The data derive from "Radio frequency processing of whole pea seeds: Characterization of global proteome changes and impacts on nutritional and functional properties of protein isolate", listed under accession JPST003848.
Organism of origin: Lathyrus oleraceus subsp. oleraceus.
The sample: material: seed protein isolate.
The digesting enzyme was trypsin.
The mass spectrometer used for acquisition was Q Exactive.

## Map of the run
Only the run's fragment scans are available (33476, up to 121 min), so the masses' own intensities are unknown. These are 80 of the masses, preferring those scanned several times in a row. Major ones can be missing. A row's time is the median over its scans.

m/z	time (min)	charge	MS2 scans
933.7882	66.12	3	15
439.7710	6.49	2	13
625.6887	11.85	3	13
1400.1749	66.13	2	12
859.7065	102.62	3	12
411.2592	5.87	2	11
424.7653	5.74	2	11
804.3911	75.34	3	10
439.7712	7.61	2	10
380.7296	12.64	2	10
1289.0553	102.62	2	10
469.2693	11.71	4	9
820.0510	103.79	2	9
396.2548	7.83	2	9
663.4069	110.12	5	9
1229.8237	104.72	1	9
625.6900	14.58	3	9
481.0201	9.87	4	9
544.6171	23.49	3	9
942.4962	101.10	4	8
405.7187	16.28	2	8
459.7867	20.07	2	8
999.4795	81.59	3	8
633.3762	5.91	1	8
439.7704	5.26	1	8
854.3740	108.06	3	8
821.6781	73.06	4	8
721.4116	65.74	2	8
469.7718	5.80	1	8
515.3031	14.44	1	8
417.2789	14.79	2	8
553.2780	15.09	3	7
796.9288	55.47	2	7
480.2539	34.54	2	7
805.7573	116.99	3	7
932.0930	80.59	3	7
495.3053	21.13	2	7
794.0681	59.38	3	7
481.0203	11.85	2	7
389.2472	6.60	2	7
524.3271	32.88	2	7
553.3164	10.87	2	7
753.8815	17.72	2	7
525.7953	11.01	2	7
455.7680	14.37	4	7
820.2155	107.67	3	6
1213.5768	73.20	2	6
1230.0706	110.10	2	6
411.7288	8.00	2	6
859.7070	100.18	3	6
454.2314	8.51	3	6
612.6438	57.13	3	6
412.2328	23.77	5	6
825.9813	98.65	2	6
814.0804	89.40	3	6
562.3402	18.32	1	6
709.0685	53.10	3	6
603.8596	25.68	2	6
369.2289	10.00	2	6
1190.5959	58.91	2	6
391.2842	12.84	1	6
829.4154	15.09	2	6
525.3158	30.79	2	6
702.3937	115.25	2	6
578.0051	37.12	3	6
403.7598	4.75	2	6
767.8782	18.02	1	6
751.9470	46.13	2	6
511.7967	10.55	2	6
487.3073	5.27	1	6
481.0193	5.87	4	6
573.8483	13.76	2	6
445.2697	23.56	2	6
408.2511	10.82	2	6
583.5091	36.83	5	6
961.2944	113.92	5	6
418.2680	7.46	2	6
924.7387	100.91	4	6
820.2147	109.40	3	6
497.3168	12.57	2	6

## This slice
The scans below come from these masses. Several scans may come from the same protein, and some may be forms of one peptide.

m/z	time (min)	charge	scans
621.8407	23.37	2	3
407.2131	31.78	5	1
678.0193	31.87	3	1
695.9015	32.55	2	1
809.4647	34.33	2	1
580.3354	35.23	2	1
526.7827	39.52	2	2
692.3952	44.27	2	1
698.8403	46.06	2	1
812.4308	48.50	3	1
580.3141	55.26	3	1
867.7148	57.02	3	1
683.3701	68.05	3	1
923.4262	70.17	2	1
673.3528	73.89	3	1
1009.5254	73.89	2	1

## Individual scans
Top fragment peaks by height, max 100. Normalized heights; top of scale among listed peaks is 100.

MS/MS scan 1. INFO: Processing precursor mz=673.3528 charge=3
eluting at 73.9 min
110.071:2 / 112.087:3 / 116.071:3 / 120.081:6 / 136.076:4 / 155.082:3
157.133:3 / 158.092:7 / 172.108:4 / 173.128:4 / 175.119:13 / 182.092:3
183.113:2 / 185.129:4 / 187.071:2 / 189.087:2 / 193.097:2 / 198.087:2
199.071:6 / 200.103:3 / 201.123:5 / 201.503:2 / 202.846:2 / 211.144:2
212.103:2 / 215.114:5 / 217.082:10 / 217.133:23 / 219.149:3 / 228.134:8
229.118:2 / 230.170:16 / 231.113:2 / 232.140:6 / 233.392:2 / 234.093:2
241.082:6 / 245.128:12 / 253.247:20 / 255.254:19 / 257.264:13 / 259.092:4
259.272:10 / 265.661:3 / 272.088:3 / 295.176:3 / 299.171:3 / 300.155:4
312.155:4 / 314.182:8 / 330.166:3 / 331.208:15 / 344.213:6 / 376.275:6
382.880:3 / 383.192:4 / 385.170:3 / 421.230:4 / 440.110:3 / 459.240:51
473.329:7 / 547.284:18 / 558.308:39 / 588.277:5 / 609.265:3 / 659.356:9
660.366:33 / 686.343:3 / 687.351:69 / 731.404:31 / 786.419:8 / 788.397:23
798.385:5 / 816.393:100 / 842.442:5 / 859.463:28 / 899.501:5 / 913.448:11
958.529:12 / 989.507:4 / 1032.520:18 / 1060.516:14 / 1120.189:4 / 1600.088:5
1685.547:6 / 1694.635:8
Peaks accounted for:
m/z 816.39: b5
m/z 687.35: b4
m/z 459.24: b2
m/z 558.31: b3
m/z 660.37: y6
m/z 731.40: y7
m/z 859.46: y8
m/z 788.40: a5
m/z 217.13: PF-CO internal
m/z 547.28: y5
m/z 1032.52: a7
m/z 230.17: cleaved tag
m/z 331.21: y3
m/z 1060.52: b7
m/z 175.12: y1
m/z 245.13: PF internal
m/z 958.53: y9
m/z 913.45: b6
m/z 217.08: SE internal
m/z 659.36: a4
m/z 314.18: y3-NH3
m/z 228.13: VQ internal
m/z 158.09: y1-NH3
m/z 241.08: EE-H2O internal
m/z 344.21: b1
m/z 232.14: y2
m/z 120.08: immonium F
m/z 199.07: SE-H2O internal
m/z 798.39: b5-H2O
m/z 215.11: y2-NH3
m/z 842.44: y8-NH3
m/z 201.12: LS internal
m/z 185.13: AL internal
m/z 259.09: EE internal
m/z 172.11: QA-CO internal
m/z 421.23: y8-H2O(2+)
m/z 312.16: LSE-H2O internal
m/z 173.13: LS-CO internal
m/z 112.09: immonium R-NH3
m/z 299.17: VQA internal
m/z 330.17: LSE internal
m/z 200.10: QA internal
m/z 157.13: AL-CO internal
m/z 183.11: LS-H2O internal
m/z 229.12: VE internal
m/z 189.09: SE-CO internal
Best hit: (tmt)-NDVEEPFVQALSEVGR, secure, 99%
Source protein: Hexosyltransferase (KIW84_030870, A0A9D4XUB7)

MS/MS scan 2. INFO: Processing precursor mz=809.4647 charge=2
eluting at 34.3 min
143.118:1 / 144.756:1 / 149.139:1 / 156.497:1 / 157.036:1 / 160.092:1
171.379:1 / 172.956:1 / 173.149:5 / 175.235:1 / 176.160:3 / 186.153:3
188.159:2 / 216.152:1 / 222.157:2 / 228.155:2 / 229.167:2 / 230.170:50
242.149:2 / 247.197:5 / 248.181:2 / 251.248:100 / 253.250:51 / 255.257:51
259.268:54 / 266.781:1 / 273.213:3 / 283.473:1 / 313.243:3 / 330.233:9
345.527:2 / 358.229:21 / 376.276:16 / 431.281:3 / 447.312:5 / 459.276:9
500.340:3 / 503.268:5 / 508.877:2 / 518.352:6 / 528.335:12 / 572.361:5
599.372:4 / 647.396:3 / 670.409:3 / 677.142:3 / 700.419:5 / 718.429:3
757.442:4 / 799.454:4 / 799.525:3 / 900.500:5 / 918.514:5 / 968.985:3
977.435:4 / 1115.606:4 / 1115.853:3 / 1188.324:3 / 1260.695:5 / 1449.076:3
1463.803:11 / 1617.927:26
Peaks accounted for:
m/z 230.17: cleaved tag
m/z 1617.93: prec
m/z 358.23: b1
m/z 376.28: y1
m/z 459.28: b2
m/z 330.23: a1
m/z 900.50: y6-H2O
m/z 572.36: b3
m/z 918.51: y6
m/z 700.42: b4
m/z 1260.70: y9
m/z 757.44: b5
m/z 431.28: a2
Best hit: (tmt)-QTIQGEEQVK(tmt), secure, 98%
Source protein: MBD domain-containing protein (KIW84_077030, A0A9D5A341)

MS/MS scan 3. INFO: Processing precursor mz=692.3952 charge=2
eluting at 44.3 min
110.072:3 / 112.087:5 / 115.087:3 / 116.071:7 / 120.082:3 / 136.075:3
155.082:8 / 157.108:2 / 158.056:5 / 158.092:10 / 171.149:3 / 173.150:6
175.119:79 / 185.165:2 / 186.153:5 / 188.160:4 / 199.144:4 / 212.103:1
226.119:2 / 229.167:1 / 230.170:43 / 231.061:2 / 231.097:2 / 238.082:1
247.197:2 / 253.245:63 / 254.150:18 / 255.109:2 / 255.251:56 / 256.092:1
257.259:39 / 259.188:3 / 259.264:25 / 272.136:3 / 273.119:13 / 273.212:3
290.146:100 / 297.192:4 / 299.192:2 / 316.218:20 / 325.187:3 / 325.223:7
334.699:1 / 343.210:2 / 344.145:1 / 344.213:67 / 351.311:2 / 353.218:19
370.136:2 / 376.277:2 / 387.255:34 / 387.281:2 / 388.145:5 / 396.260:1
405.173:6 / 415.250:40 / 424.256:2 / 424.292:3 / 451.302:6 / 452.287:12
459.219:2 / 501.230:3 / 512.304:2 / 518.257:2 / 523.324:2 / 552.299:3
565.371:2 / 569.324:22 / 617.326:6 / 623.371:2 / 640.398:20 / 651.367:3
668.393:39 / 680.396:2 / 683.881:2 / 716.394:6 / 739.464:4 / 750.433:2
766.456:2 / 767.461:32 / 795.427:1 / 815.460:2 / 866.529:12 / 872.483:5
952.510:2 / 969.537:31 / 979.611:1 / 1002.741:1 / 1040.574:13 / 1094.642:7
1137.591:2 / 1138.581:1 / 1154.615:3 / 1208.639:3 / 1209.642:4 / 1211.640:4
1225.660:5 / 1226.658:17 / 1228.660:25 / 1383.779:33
Peaks accounted for:
m/z 290.15: y2
m/z 175.12: y1
m/z 344.21: b1
m/z 230.17: cleaved tag
m/z 415.25: b2
m/z 668.39: b5
m/z 387.26: a2
m/z 1383.78: prec
m/z 767.46: b6
m/z 969.54: y9
m/z 569.32: b4
m/z 640.40: a5
m/z 316.22: a1
m/z 353.22: PGVV internal
m/z 254.15: PGV internal
m/z 273.12: y2-NH3
m/z 1040.57: y10
m/z 452.29: PGVVV internal
m/z 866.53: b7
m/z 158.09: y1-NH3
m/z 155.08: PG internal
m/z 1094.64: b9
m/z 405.17: y3
m/z 617.33: y5
m/z 716.39: y6
m/z 388.15: y3-NH3
m/z 872.48: y8
m/z 112.09: immonium R-NH3
m/z 739.46: a6
m/z 199.14: VV internal
m/z 552.30: b4-NH3
m/z 325.19: APGV internal
m/z 651.37: b5-NH3
m/z 501.23: y4-NH3
m/z 171.15: VV-CO internal
m/z 272.14: y2-H2O
m/z 512.30: b3
m/z 226.12: APG internal
m/z 952.51: y9-NH3
m/z 231.06: DD internal
m/z 157.11: y1-H2O
m/z 750.43: b6-NH3
m/z 518.26: y4
m/z 565.37: PGVVVI internal
m/z 683.88: prec-NH3(2+)
m/z 815.46: y7
m/z 979.61: b8
m/z 344.15: IDD internal
Best hit: (tmt)-NAPGVVVIDDR, secure, 99%
Source protein: aspartate-semialdehyde dehydrogenase (KIW84_070154, A0A9D4VFF3)

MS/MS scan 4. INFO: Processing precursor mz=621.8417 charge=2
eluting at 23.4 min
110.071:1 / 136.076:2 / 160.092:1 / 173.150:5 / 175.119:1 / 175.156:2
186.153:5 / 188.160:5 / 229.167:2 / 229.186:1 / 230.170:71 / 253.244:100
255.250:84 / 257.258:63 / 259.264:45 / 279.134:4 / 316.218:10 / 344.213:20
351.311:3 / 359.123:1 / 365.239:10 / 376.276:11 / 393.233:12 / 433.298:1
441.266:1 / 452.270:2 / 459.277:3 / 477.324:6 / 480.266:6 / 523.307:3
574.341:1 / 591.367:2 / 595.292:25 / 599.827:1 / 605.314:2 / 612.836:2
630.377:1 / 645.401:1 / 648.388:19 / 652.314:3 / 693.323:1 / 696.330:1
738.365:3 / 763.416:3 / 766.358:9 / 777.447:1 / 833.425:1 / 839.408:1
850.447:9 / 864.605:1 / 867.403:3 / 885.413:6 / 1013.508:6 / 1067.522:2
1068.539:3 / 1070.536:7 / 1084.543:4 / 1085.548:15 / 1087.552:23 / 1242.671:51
Peaks accounted for:
m/z 230.17: cleaved tag
m/z 1242.67: prec
m/z 595.29: b3
m/z 648.39: y4
m/z 393.23: b1
m/z 376.28: y1
m/z 365.24: a1
m/z 766.36: b5
m/z 850.45: y6
m/z 480.27: b2
m/z 477.32: y2
m/z 652.31: b4
m/z 763.42: y5
m/z 867.40: b6
m/z 738.37: a5
m/z 591.37: y3
m/z 612.84: prec-H2O(2+)
m/z 452.27: a2
m/z 136.08: immonium Y
m/z 839.41: a6
m/z 574.34: y3-NH3
m/z 630.38: y4-H2O
m/z 833.43: y6-NH3
Best hit: (tmt)-YSDGNTK(tmt), secure, 99%
Source protein: Phytocyanin domain-containing protein (KIW84_051134, A0A9D4WNC8)

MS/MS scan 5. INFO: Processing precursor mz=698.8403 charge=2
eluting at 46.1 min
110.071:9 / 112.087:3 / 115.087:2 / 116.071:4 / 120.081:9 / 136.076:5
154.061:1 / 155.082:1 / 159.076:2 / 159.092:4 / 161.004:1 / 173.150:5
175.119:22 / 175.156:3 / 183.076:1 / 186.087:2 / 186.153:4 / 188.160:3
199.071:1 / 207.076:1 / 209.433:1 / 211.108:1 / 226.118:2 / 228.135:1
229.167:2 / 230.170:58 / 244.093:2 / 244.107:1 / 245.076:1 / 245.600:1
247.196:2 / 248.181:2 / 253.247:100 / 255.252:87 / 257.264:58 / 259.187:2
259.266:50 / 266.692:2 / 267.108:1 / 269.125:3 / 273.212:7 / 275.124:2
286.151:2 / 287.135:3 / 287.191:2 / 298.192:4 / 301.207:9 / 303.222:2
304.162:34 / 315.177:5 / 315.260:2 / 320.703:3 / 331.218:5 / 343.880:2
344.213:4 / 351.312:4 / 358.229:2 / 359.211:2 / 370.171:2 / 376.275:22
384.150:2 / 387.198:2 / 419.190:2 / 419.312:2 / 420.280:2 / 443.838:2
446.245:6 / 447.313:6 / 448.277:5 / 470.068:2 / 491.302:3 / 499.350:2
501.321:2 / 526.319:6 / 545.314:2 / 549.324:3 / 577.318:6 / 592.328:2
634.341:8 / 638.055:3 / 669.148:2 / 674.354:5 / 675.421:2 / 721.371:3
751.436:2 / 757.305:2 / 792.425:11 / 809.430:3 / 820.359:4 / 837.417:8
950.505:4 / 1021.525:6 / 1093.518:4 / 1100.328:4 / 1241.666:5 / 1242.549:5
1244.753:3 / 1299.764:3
Peaks accounted for:
m/z 230.17: cleaved tag
m/z 304.16: y2
m/z 175.12: y1
m/z 301.21: b1
m/z 120.08: immonium F
m/z 634.34: b4
m/z 273.21: a1
m/z 577.32: b3
m/z 448.28: b2
m/z 159.09: immonium W
m/z 1093.52: b8
m/z 820.36: y7
m/z 549.32: a3
m/z 112.09: immonium R-NH3
m/z 287.14: y2-NH3
m/z 419.19: y3
m/z 286.15: y2-H2O
m/z 420.28: a2
Best hit: (tmt)-AFEGWGTDER, secure, 99%
Source protein: Annexin (KIW84_044884, A0A9D4XMD3)
Likely co-fragmented peptide: (tmt)-ESVEYLAK(tmt) [z=2] - y1 376.28, b2 446.25, y2 447.31, b3 545.31, b4 674.35, b5 837.42, b6 950.51

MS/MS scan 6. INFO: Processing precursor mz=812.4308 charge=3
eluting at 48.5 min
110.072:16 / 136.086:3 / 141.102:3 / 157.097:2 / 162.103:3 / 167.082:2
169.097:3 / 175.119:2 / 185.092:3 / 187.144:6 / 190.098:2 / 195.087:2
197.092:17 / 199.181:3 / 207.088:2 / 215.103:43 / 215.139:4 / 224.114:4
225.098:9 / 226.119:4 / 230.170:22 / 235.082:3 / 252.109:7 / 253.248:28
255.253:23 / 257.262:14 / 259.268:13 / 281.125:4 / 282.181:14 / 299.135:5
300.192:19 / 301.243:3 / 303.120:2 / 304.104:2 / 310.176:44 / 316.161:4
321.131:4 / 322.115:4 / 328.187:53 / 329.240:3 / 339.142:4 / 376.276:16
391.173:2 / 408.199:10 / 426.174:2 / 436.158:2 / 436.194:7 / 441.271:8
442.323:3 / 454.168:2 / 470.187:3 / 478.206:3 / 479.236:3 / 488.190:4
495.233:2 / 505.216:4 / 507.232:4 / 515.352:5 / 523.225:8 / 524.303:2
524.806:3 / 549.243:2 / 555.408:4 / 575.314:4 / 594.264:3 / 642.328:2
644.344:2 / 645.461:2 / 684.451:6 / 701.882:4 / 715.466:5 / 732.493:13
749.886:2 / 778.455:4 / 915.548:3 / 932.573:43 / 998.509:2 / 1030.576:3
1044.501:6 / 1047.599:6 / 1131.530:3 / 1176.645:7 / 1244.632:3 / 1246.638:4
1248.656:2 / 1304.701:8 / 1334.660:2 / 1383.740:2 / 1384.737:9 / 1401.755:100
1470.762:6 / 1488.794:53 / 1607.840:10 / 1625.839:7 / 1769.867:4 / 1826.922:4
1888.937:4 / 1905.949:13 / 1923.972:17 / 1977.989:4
Peaks accounted for:
m/z 1401.76: y10
m/z 328.19: b3
m/z 1488.79: y11
m/z 310.18: b3-H2O
m/z 215.10: b2
m/z 932.57: y6
m/z 230.17: cleaved tag
m/z 300.19: a3
m/z 197.09: b2-H2O
m/z 1923.97: y15
m/z 376.28: y1
m/z 110.07: immonium H
m/z 282.18: IAP internal
m/z 732.49: y4
m/z 1905.95: y15-H2O
m/z 1607.84: y12-H2O
m/z 1384.74: y10-NH3
m/z 225.10: HS internal
m/z 441.27: b4
m/z 1304.70: y9
m/z 523.23: PSNHS internal
m/z 1176.65: y8
m/z 1625.84: y12
m/z 252.11: NH internal
m/z 436.19: PSNH internal
m/z 1047.60: y7
m/z 1470.76: y11-H2O
m/z 187.14: TL-CO internal
m/z 299.14: PSN internal
m/z 715.47: y4-NH3
m/z 515.35: y2-NH3
m/z 321.13: SNH-H2O internal
m/z 281.13: PSN-H2O internal
m/z 339.14: SNH internal
m/z 1826.92: y14
m/z 226.12: PQ internal
m/z 1977.99: y16-NH3
m/z 215.14: TL internal
m/z 224.11: NH-CO internal
m/z 141.10: AP-CO internal
m/z 915.55: y6-NH3
m/z 1030.58: y7-NH3
m/z 169.10: AP internal
m/z 185.09: PS internal
m/z 470.19: PQED internal
m/z 157.10: PS-CO internal
m/z 1383.74: y10-H2O
m/z 207.09: HS-H2O internal
m/z 426.17: SNHS internal
m/z 167.08: PS-H2O internal
m/z 524.30: y7(2+)
m/z 645.46: y3
m/z 644.34: y9-NH3(2+)
Best hit: (ac)-ATLIAPSNHSPQEDAESLRK(tmt), secure, 99%
Source protein: Annexin (KIW84_044884, A0A9D4XMD3)

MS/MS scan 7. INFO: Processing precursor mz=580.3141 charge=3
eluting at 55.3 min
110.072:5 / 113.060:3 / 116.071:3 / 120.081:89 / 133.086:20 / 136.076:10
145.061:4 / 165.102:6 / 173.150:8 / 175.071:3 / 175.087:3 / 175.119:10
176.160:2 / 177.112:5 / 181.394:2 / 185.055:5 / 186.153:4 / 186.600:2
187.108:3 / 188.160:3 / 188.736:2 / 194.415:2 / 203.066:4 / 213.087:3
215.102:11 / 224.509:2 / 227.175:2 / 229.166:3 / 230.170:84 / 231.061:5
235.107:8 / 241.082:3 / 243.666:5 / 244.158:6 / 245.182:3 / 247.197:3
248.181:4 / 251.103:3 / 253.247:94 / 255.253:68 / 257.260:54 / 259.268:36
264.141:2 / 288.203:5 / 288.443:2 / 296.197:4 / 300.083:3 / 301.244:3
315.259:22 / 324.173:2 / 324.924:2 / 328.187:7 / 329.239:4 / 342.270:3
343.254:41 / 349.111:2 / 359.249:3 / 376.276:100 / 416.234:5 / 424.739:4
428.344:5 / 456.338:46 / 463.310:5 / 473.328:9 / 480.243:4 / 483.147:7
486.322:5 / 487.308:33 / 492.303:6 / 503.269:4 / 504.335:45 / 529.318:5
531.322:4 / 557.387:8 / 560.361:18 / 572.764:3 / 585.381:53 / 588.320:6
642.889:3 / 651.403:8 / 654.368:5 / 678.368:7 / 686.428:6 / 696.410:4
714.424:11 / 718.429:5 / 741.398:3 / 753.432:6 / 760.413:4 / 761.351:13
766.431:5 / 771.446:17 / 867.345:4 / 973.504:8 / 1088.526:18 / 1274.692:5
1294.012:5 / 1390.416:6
Peaks accounted for:
m/z 376.28: y1
m/z 120.08: immonium F
m/z 230.17: cleaved tag
m/z 585.38: b3
m/z 456.34: b2
m/z 504.34: y2
m/z 343.25: b1
m/z 487.31: y2-NH3
m/z 315.26: a1
m/z 1088.53: b8
m/z 771.45: b5
m/z 714.42: b4
m/z 557.39: a3
m/z 973.50: b7
m/z 651.40: y3
m/z 244.16: y2-NH3(2+)
m/z 753.43: b5-H2O
m/z 686.43: a4
m/z 428.34: a2
m/z 766.43: y4
m/z 231.06: DD internal
m/z 185.06: SD-H2O internal
m/z 486.32: y2-H2O
m/z 203.07: SD internal
m/z 145.06: GS internal
m/z 696.41: b4-H2O
m/z 359.25: y1-NH3
m/z 175.07: SD-CO internal
Best hit: (tmt)-LLEEGSDDFQK(tmt), secure, 99%
Source protein: Annexin (KIW84_044884, A0A9D4XMD3)

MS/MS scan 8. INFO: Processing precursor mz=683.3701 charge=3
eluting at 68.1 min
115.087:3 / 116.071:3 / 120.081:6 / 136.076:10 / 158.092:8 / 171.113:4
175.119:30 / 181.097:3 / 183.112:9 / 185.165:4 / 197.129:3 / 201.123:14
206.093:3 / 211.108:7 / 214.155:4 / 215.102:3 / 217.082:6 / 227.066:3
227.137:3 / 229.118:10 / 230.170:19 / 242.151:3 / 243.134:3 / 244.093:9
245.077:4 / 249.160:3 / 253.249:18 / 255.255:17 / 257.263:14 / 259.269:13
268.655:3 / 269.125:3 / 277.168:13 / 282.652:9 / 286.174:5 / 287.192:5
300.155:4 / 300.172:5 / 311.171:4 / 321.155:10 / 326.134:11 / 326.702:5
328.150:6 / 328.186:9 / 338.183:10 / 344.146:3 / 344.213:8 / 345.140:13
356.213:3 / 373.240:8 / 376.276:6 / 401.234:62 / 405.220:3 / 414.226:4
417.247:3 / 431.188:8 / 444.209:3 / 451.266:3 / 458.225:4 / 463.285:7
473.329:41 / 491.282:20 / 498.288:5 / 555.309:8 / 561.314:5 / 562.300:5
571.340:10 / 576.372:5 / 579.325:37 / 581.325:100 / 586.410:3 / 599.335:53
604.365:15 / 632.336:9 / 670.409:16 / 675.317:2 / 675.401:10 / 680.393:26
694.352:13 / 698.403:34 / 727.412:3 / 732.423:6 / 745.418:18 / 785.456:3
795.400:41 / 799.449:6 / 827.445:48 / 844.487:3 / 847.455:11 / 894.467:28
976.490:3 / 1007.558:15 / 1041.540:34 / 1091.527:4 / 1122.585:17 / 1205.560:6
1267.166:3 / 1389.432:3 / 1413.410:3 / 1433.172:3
Peaks accounted for:
m/z 581.33: b4-H2O
m/z 401.23: b2
m/z 599.34: b4
m/z 827.45: b6
m/z 795.40: y6
m/z 579.33: y4
m/z 698.40: b5
m/z 1041.54: b8
m/z 175.12: y1
m/z 894.47: y7
m/z 680.39: b5-H2O
m/z 230.17: cleaved tag
m/z 1122.59: y9
m/z 670.41: a5
m/z 1007.56: y8
m/z 201.12: TV internal
m/z 345.14: TDQ internal
m/z 694.35: y5
m/z 326.13: EVD-H2O internal
m/z 571.34: a4
m/z 338.18: y2
m/z 321.16: y2-NH3
m/z 136.08: immonium Y
m/z 229.12: VE internal
m/z 183.11: TV-H2O internal
m/z 244.09: DQ internal
m/z 328.19: VEV internal
m/z 373.24: a2
m/z 158.09: y1-NH3
m/z 211.11: VE-H2O internal
m/z 799.45: a6
m/z 217.08: TD internal
m/z 562.30: y4-NH3
m/z 561.31: y4-H2O
m/z 498.29: b3
m/z 287.19: b1
m/z 458.23: TDQL internal
m/z 214.16: QL-CO internal
m/z 344.15: EVD internal
m/z 215.10: VD internal
m/z 444.21: VTDQ internal
m/z 451.27: y3
m/z 242.15: QL internal
Best hit: (tmt)-GNPTVEVDLVTDQLYR, secure, 99%
Source protein: phosphopyruvate hydratase (KIW84_010695, A0A9D4YKS0)

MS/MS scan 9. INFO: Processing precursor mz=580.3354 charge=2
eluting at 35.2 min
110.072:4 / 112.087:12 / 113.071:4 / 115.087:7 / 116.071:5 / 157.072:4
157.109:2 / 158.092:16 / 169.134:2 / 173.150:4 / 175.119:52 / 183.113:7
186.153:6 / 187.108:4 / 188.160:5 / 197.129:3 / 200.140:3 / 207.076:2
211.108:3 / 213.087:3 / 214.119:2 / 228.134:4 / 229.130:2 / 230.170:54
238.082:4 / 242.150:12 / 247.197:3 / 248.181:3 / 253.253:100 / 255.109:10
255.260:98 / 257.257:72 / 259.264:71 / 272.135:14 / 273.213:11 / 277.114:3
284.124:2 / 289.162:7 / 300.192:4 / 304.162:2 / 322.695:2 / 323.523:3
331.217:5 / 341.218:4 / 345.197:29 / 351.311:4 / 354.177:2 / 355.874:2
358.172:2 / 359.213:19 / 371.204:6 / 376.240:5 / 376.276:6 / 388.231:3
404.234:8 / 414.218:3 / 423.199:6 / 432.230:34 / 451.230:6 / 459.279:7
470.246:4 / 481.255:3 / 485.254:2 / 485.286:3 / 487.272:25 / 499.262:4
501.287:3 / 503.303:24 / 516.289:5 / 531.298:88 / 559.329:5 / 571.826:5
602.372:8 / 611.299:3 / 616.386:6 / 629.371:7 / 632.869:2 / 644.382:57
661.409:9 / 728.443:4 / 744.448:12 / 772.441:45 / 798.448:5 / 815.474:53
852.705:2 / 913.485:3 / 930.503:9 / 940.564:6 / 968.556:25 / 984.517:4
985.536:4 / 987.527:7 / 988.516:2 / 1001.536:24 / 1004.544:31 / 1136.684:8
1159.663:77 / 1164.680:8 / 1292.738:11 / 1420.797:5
Peaks accounted for:
m/z 531.30: b3
m/z 1159.66: prec
m/z 644.38: b4
m/z 230.17: cleaved tag
m/z 815.47: y7
m/z 175.12: y1
m/z 772.44: b5
m/z 432.23: b2
m/z 345.20: b1
m/z 503.30: a3
m/z 158.09: y1-NH3
m/z 272.14: y2-NH3
m/z 744.45: a5
m/z 112.09: immonium R-NH3
m/z 404.23: a2
m/z 289.16: y2
m/z 629.37: y5
m/z 616.39: a4
m/z 371.20: y3-NH3
m/z 571.83: prec-NH3(2+)
m/z 516.29: y4
m/z 798.45: y7-NH3
m/z 728.44: y6
m/z 341.22: VLQ internal
m/z 300.19: SVL internal
m/z 499.26: y4-NH3
m/z 414.22: b2-H2O
m/z 388.23: y3
m/z 157.11: y1-H2O
Best hit: (tmt)-DSVLQVNR, secure, 99%
Source protein: Phytocyanin domain-containing protein (KIW84_051134, A0A9D4WNC8)

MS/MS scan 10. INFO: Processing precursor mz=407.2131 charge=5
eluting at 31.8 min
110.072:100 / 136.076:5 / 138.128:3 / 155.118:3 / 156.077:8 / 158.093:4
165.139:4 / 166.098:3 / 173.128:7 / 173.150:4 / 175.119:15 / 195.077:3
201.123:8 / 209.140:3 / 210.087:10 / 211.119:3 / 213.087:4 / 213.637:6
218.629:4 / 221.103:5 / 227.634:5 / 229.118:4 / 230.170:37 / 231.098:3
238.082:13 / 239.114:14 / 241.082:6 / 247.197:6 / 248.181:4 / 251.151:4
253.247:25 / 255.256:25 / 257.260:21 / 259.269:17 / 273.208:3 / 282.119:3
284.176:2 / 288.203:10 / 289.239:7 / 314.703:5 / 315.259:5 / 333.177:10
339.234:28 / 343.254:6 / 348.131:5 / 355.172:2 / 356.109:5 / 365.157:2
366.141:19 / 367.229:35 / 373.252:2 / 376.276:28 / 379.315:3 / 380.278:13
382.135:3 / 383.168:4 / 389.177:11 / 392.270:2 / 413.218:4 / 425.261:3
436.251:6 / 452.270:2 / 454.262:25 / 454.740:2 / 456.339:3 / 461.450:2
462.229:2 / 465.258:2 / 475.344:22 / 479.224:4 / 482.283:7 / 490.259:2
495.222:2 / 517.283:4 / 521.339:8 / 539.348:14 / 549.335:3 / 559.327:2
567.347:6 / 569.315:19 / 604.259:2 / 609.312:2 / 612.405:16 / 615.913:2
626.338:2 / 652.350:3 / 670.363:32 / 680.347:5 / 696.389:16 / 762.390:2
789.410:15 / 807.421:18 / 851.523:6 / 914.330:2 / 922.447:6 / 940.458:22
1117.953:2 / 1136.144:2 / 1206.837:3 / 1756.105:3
Peaks accounted for:
m/z 110.07: immonium H
m/z 230.17: cleaved tag
m/z 367.23: b1
m/z 670.36: y6
m/z 339.23: a1
m/z 454.26: b2
m/z 940.46: b6
m/z 569.32: y5
m/z 807.42: y7
m/z 696.39: b4
m/z 175.12: y1
m/z 789.41: y7-H2O
m/z 539.35: a3
m/z 239.11: TH internal
m/z 288.20: y2
m/z 201.12: SL internal
m/z 482.28: y4
m/z 173.13: SL-CO internal
m/z 922.45: b6-H2O
m/z 436.25: b2-H2O
m/z 567.35: b3
m/z 221.10: TH-H2O internal
m/z 227.63: b2(2+)
m/z 413.22: b5(2+)
m/z 229.12: DL internal
m/z 383.17: HTSG internal
m/z 218.63: b2-H2O(2+)
m/z 251.15: HL internal
m/z 158.09: y1-NH3
m/z 211.12: TH-CO internal
m/z 425.26: y3
m/z 549.34: b3-H2O
m/z 652.35: y6-H2O
m/z 282.12: SGH internal
m/z 284.18: b3(2+)
m/z 454.74: y8(2+)
m/z 465.26: y4-NH3
m/z 490.26: y9(2+)
Best hit: (tmt)-HSLEEDLATHTSGHLR, secure, 99%
Source protein: Annexin (KIW84_044884, A0A9D4XMD3)

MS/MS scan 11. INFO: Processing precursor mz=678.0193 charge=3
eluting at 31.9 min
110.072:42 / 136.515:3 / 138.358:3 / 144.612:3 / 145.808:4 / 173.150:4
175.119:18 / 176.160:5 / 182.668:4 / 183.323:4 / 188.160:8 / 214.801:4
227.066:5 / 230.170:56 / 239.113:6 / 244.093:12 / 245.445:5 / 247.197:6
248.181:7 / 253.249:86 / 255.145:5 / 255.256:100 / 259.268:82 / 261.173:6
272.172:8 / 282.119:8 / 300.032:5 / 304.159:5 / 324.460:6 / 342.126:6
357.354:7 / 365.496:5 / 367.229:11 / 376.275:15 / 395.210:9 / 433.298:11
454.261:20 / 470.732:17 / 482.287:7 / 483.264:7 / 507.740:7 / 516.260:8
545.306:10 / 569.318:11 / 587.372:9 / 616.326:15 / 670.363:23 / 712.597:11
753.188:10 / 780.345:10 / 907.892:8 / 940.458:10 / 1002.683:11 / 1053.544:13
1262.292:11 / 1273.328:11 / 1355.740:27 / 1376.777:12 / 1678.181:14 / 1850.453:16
Same neutral mass as scan 10, in a different charge state and at about the same time. Recurring here: that scan's b1, b2, b6, y1, y4, y5 and y6.
Peaks accounted for:
m/z 230.17: cleaved tag
m/z 110.07: immonium H
m/z 670.36: y6
m/z 454.26: b2
m/z 175.12: y1
m/z 470.73: b6(2+)
m/z 1053.54: b7
m/z 569.32: y5
m/z 367.23: b1
m/z 940.46: b6
m/z 395.21: y7-H2O(2+)
m/z 282.12: SGH internal
m/z 482.29: y4
Best hit: (tmt)-HSLEEDLATHTSGHLR, secure, 99%
Source protein: Annexin (KIW84_044884, A0A9D4XMD3)

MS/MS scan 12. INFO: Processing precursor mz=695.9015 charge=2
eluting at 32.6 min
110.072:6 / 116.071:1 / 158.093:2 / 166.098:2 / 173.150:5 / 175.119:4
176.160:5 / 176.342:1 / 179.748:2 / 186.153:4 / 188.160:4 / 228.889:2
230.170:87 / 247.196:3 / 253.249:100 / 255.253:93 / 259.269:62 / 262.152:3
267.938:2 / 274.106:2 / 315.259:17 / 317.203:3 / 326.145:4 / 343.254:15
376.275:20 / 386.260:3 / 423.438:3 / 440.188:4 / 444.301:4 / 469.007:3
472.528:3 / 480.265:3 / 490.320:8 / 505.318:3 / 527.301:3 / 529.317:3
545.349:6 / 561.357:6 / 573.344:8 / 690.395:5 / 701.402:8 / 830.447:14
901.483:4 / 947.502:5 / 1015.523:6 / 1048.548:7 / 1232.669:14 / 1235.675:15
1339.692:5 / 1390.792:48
Peaks accounted for:
m/z 230.17: cleaved tag
m/z 1390.79: prec
m/z 376.28: y1
m/z 315.26: a1
m/z 343.25: b1
m/z 830.45: b5
m/z 573.34: b3
m/z 490.32: y2
m/z 701.40: b4
m/z 1048.55: y7
m/z 545.35: a3
m/z 561.36: y3
m/z 1015.52: b7
m/z 947.50: y6
m/z 690.40: y4
m/z 444.30: b2
m/z 901.48: b6
Best hit: (tmt)-LTEQEANK(tmt), secure, 99%
Source protein: Acyl-coenzyme A oxidase (KIW84_025163, A0A9D5BAB3)

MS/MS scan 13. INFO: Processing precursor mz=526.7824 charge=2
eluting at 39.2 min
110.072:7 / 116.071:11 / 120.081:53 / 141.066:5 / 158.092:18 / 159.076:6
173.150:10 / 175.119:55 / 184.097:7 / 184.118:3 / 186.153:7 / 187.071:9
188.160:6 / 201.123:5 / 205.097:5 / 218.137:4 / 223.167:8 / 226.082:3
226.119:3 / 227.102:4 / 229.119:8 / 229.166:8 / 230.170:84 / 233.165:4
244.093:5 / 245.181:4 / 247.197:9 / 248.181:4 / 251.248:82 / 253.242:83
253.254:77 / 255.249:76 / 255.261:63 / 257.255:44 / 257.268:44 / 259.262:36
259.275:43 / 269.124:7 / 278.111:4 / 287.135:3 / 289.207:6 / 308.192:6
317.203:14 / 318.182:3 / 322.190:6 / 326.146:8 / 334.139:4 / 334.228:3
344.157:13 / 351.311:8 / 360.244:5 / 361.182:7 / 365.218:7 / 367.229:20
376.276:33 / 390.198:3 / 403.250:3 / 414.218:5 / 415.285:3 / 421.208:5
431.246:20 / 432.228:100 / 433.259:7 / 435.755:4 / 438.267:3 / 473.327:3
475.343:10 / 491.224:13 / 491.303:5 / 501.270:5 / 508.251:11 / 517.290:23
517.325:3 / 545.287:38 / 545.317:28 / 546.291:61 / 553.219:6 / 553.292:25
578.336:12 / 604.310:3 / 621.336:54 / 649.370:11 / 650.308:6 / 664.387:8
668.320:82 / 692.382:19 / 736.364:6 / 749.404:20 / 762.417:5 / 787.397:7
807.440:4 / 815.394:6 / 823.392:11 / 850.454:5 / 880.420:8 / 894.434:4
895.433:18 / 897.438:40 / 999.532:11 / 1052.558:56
Peaks accounted for:
m/z 432.23: b2
m/z 230.17: cleaved tag
m/z 1052.56: prec
m/z 175.12: y1
m/z 621.34: y5
m/z 120.08: immonium F
m/z 545.32: b3
m/z 749.40: b5
m/z 692.38: b4
m/z 158.09: y1-NH3
m/z 317.20: b1
m/z 491.22: y4-NH3
m/z 344.16: y3-NH3
m/z 508.25: y4
m/z 664.39: a4
m/z 361.18: y3
m/z 289.21: a1
m/z 736.36: y6
m/z 414.22: b2-H2O
m/z 334.14: FGE internal
m/z 287.14: y2-NH3
m/z 604.31: y5-NH3
m/z 318.18: IFG internal
Best hit: (tmt)-SDIFGER, secure, 99%
Source protein: Ketol-acid reductoisomerase, chloroplastic (PGAAIR, O82043)

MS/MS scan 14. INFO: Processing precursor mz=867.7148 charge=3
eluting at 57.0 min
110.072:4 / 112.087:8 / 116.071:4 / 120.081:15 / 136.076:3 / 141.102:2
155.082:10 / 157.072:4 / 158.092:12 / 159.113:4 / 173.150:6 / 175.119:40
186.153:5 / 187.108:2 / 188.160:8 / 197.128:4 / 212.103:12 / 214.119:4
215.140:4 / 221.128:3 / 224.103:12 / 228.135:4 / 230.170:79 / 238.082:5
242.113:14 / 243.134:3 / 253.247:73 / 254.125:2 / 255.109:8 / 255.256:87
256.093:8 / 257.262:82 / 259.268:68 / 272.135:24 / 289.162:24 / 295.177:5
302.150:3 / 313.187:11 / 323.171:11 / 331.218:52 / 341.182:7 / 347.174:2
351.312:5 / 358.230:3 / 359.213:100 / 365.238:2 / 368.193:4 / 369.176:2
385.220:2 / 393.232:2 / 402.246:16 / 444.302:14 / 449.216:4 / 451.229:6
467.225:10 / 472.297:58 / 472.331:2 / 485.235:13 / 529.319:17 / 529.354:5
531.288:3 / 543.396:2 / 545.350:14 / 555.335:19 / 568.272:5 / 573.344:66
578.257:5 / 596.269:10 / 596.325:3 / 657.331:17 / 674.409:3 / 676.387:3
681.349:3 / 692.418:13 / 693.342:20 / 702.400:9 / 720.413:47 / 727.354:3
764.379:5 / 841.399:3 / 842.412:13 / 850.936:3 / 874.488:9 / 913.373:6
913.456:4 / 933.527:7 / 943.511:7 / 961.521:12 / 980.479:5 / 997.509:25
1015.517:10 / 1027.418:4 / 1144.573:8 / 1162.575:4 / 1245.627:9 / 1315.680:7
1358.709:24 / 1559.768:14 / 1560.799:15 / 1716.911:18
Peaks accounted for:
m/z 230.17: cleaved tag
m/z 175.12: y1
m/z 289.16: y2
m/z 272.14: y2-NH3
m/z 693.34: b4
m/z 120.08: immonium F
m/z 842.41: y7
m/z 158.09: y1-NH3
m/z 112.09: immonium R-NH3
m/z 913.37: b6
m/z 764.38: b5
m/z 1027.42: b7
m/z 913.46: y8
m/z 136.08: immonium Y
m/z 727.35: y6-H2O
m/z 393.23: b1
m/z 365.24: a1
Best hit: [+229.1629]-YGQDAC[+45.9877]NVGDEGGFAPNVQDNR, favoured, 70%; another sequence or form, outside chance, 30%
Source protein: phosphopyruvate hydratase (KIW84_010695, A0A9D4YKS0), if the peptide is right

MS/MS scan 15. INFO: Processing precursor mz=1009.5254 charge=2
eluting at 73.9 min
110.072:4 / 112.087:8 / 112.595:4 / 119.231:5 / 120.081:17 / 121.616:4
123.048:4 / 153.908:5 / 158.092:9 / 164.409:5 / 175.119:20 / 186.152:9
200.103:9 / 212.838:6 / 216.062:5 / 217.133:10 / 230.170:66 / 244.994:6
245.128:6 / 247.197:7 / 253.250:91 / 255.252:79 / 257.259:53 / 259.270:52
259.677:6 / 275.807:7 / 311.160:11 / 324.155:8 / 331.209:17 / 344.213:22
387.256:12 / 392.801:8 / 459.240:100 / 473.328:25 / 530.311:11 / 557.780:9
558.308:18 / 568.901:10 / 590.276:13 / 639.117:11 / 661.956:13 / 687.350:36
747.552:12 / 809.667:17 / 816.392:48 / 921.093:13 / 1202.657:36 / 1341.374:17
The same neutral mass as scan 1, in a different charge state and at about the same time. The peaks in common include scan 1's b1, b2, b3, b4, b5, y1 and y3.
Peaks accounted for:
m/z 459.24: b2
m/z 230.17: cleaved tag
m/z 816.39: b5
m/z 1202.66: y11
m/z 687.35: b4
m/z 344.21: b1
m/z 175.12: y1
m/z 558.31: b3
m/z 331.21: y3
m/z 120.08: immonium F
m/z 530.31: a3
m/z 158.09: y1-NH3
m/z 112.09: immonium R-NH3
Best hit: (tmt)-NDVEEPFVQALSEVGR, probable, 90%
Source protein: Hexosyltransferase (KIW84_030870, A0A9D4XUB7)

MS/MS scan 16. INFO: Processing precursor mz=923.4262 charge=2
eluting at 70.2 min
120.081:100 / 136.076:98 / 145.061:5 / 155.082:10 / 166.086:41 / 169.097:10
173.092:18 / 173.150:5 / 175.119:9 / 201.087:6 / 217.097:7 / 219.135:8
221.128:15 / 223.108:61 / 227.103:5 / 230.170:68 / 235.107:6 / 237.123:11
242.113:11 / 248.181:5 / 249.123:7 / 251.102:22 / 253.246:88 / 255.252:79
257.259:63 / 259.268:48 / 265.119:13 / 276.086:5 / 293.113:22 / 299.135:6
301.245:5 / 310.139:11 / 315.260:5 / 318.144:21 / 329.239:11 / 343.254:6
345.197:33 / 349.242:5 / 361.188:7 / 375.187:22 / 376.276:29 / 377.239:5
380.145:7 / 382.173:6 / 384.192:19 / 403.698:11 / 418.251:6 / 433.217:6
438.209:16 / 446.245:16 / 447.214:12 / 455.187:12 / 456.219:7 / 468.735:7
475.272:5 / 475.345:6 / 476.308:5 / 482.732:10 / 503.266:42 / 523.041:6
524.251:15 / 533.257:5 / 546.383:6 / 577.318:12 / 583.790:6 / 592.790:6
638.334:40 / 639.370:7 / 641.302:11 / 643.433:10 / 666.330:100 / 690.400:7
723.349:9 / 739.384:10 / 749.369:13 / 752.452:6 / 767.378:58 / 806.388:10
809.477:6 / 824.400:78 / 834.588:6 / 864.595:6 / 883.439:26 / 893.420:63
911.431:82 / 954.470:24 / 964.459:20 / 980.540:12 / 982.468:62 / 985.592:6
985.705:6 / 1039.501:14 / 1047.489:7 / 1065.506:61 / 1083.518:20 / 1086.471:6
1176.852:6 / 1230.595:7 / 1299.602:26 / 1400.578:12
Peaks accounted for:
m/z 120.08: immonium F
m/z 666.33: b4
m/z 136.08: immonium Y
m/z 911.43: b7
m/z 824.40: b6
m/z 230.17: cleaved tag
m/z 893.42: b7-H2O
m/z 982.47: b8
m/z 1065.51: b9-H2O
m/z 223.11: SY-CO internal
m/z 767.38: b5
m/z 503.27: b3
m/z 166.09: y1
m/z 638.33: a4
m/z 345.20: b1
m/z 883.44: a7
m/z 1299.60: b11-H2O
m/z 954.47: a8
m/z 293.11: YE internal
m/z 251.10: SY internal
m/z 964.46: b8-H2O
m/z 1083.52: b9
m/z 173.09: AT internal
m/z 446.25: b2
m/z 221.13: TF-CO internal
m/z 265.12: YT internal
m/z 749.37: b5-H2O
m/z 237.12: y2
m/z 155.08: AT-H2O internal
m/z 739.38: a5
m/z 806.39: b6-H2O
m/z 217.10: FS-H2O internal
m/z 249.12: TF internal
m/z 1230.60: b10
m/z 380.15: SYE internal
m/z 418.25: a2
m/z 235.11: FS internal
m/z 201.09: EA internal
m/z 475.27: a3
m/z 145.06: GS internal
Best hit: (tmt)-DTGYTGSATFSYEAF, secure, 99%
Source protein: EF-hand domain-containing protein (KIW84_063504, A0A9D4W9P4)

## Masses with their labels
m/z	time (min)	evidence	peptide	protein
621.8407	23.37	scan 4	(tmt)-YSDGNTK(tmt)	Phytocyanin domain-containing protein (A0A9D4WNC8)
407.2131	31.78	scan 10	(tmt)-HSLEEDLATHTSGHLR	Annexin (A0A9D4XMD3)
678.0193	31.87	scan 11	(tmt)-HSLEEDLATHTSGHLR	Annexin (A0A9D4XMD3)
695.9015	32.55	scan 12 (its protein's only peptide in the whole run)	(tmt)-LTEQEANK(tmt)	Acyl-coenzyme A oxidase (A0A9D5BAB3) (rests on one peptide)
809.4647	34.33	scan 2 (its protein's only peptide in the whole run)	(tmt)-QTIQGEEQVK(tmt)	MBD domain-containing protein (A0A9D5A341) (rests on one peptide)
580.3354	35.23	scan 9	(tmt)-DSVLQVNR	Phytocyanin domain-containing protein (A0A9D4WNC8)
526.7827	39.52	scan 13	(tmt)-SDIFGER	PGAAIR
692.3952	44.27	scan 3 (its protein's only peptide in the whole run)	(tmt)-NAPGVVVIDDR	aspartate-semialdehyde dehydrogenase (A0A9D4VFF3) (rests on one peptide)
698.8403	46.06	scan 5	(tmt)-AFEGWGTDER	Annexin (A0A9D4XMD3)
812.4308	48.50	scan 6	(ac)-ATLIAPSNHSPQEDAESLRK(tmt)	Annexin (A0A9D4XMD3)
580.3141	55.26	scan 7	(tmt)-LLEEGSDDFQK(tmt)	Annexin (A0A9D4XMD3)
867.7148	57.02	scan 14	[+229.1629]-YGQDAC[+45.9877]NVGDEGGFAPNVQDNR (uncertain)	phosphopyruvate hydratase (A0A9D4YKS0), if the peptide is right
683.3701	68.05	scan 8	(tmt)-GNPTVEVDLVTDQLYR	phosphopyruvate hydratase (A0A9D4YKS0)
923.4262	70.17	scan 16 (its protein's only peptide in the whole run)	(tmt)-DTGYTGSATFSYEAF	EF-hand domain-containing protein (A0A9D4W9P4) (rests on one peptide)
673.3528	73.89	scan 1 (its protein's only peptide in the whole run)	(tmt)-NDVEEPFVQALSEVGR	Hexosyltransferase (A0A9D4XUB7) (rests on one peptide)
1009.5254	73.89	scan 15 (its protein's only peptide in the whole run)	(tmt)-NDVEEPFVQALSEVGR	Hexosyltransferase (A0A9D4XUB7) (rests on one peptide)

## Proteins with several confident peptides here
- Scans 4 and 9: 2 peptides of Phytocyanin domain-containing protein (KIW84_051134, A0A9D4WNC8). These scans cover residues 70-77 and 92-98 of its 185 residues.
- Scans 5, 6, 7, 10 and 11: 4 peptides of Annexin (KIW84_044884, A0A9D4XMD3). These scans cover residues 2-31, 129-144 and 218-228 of its 313 residues.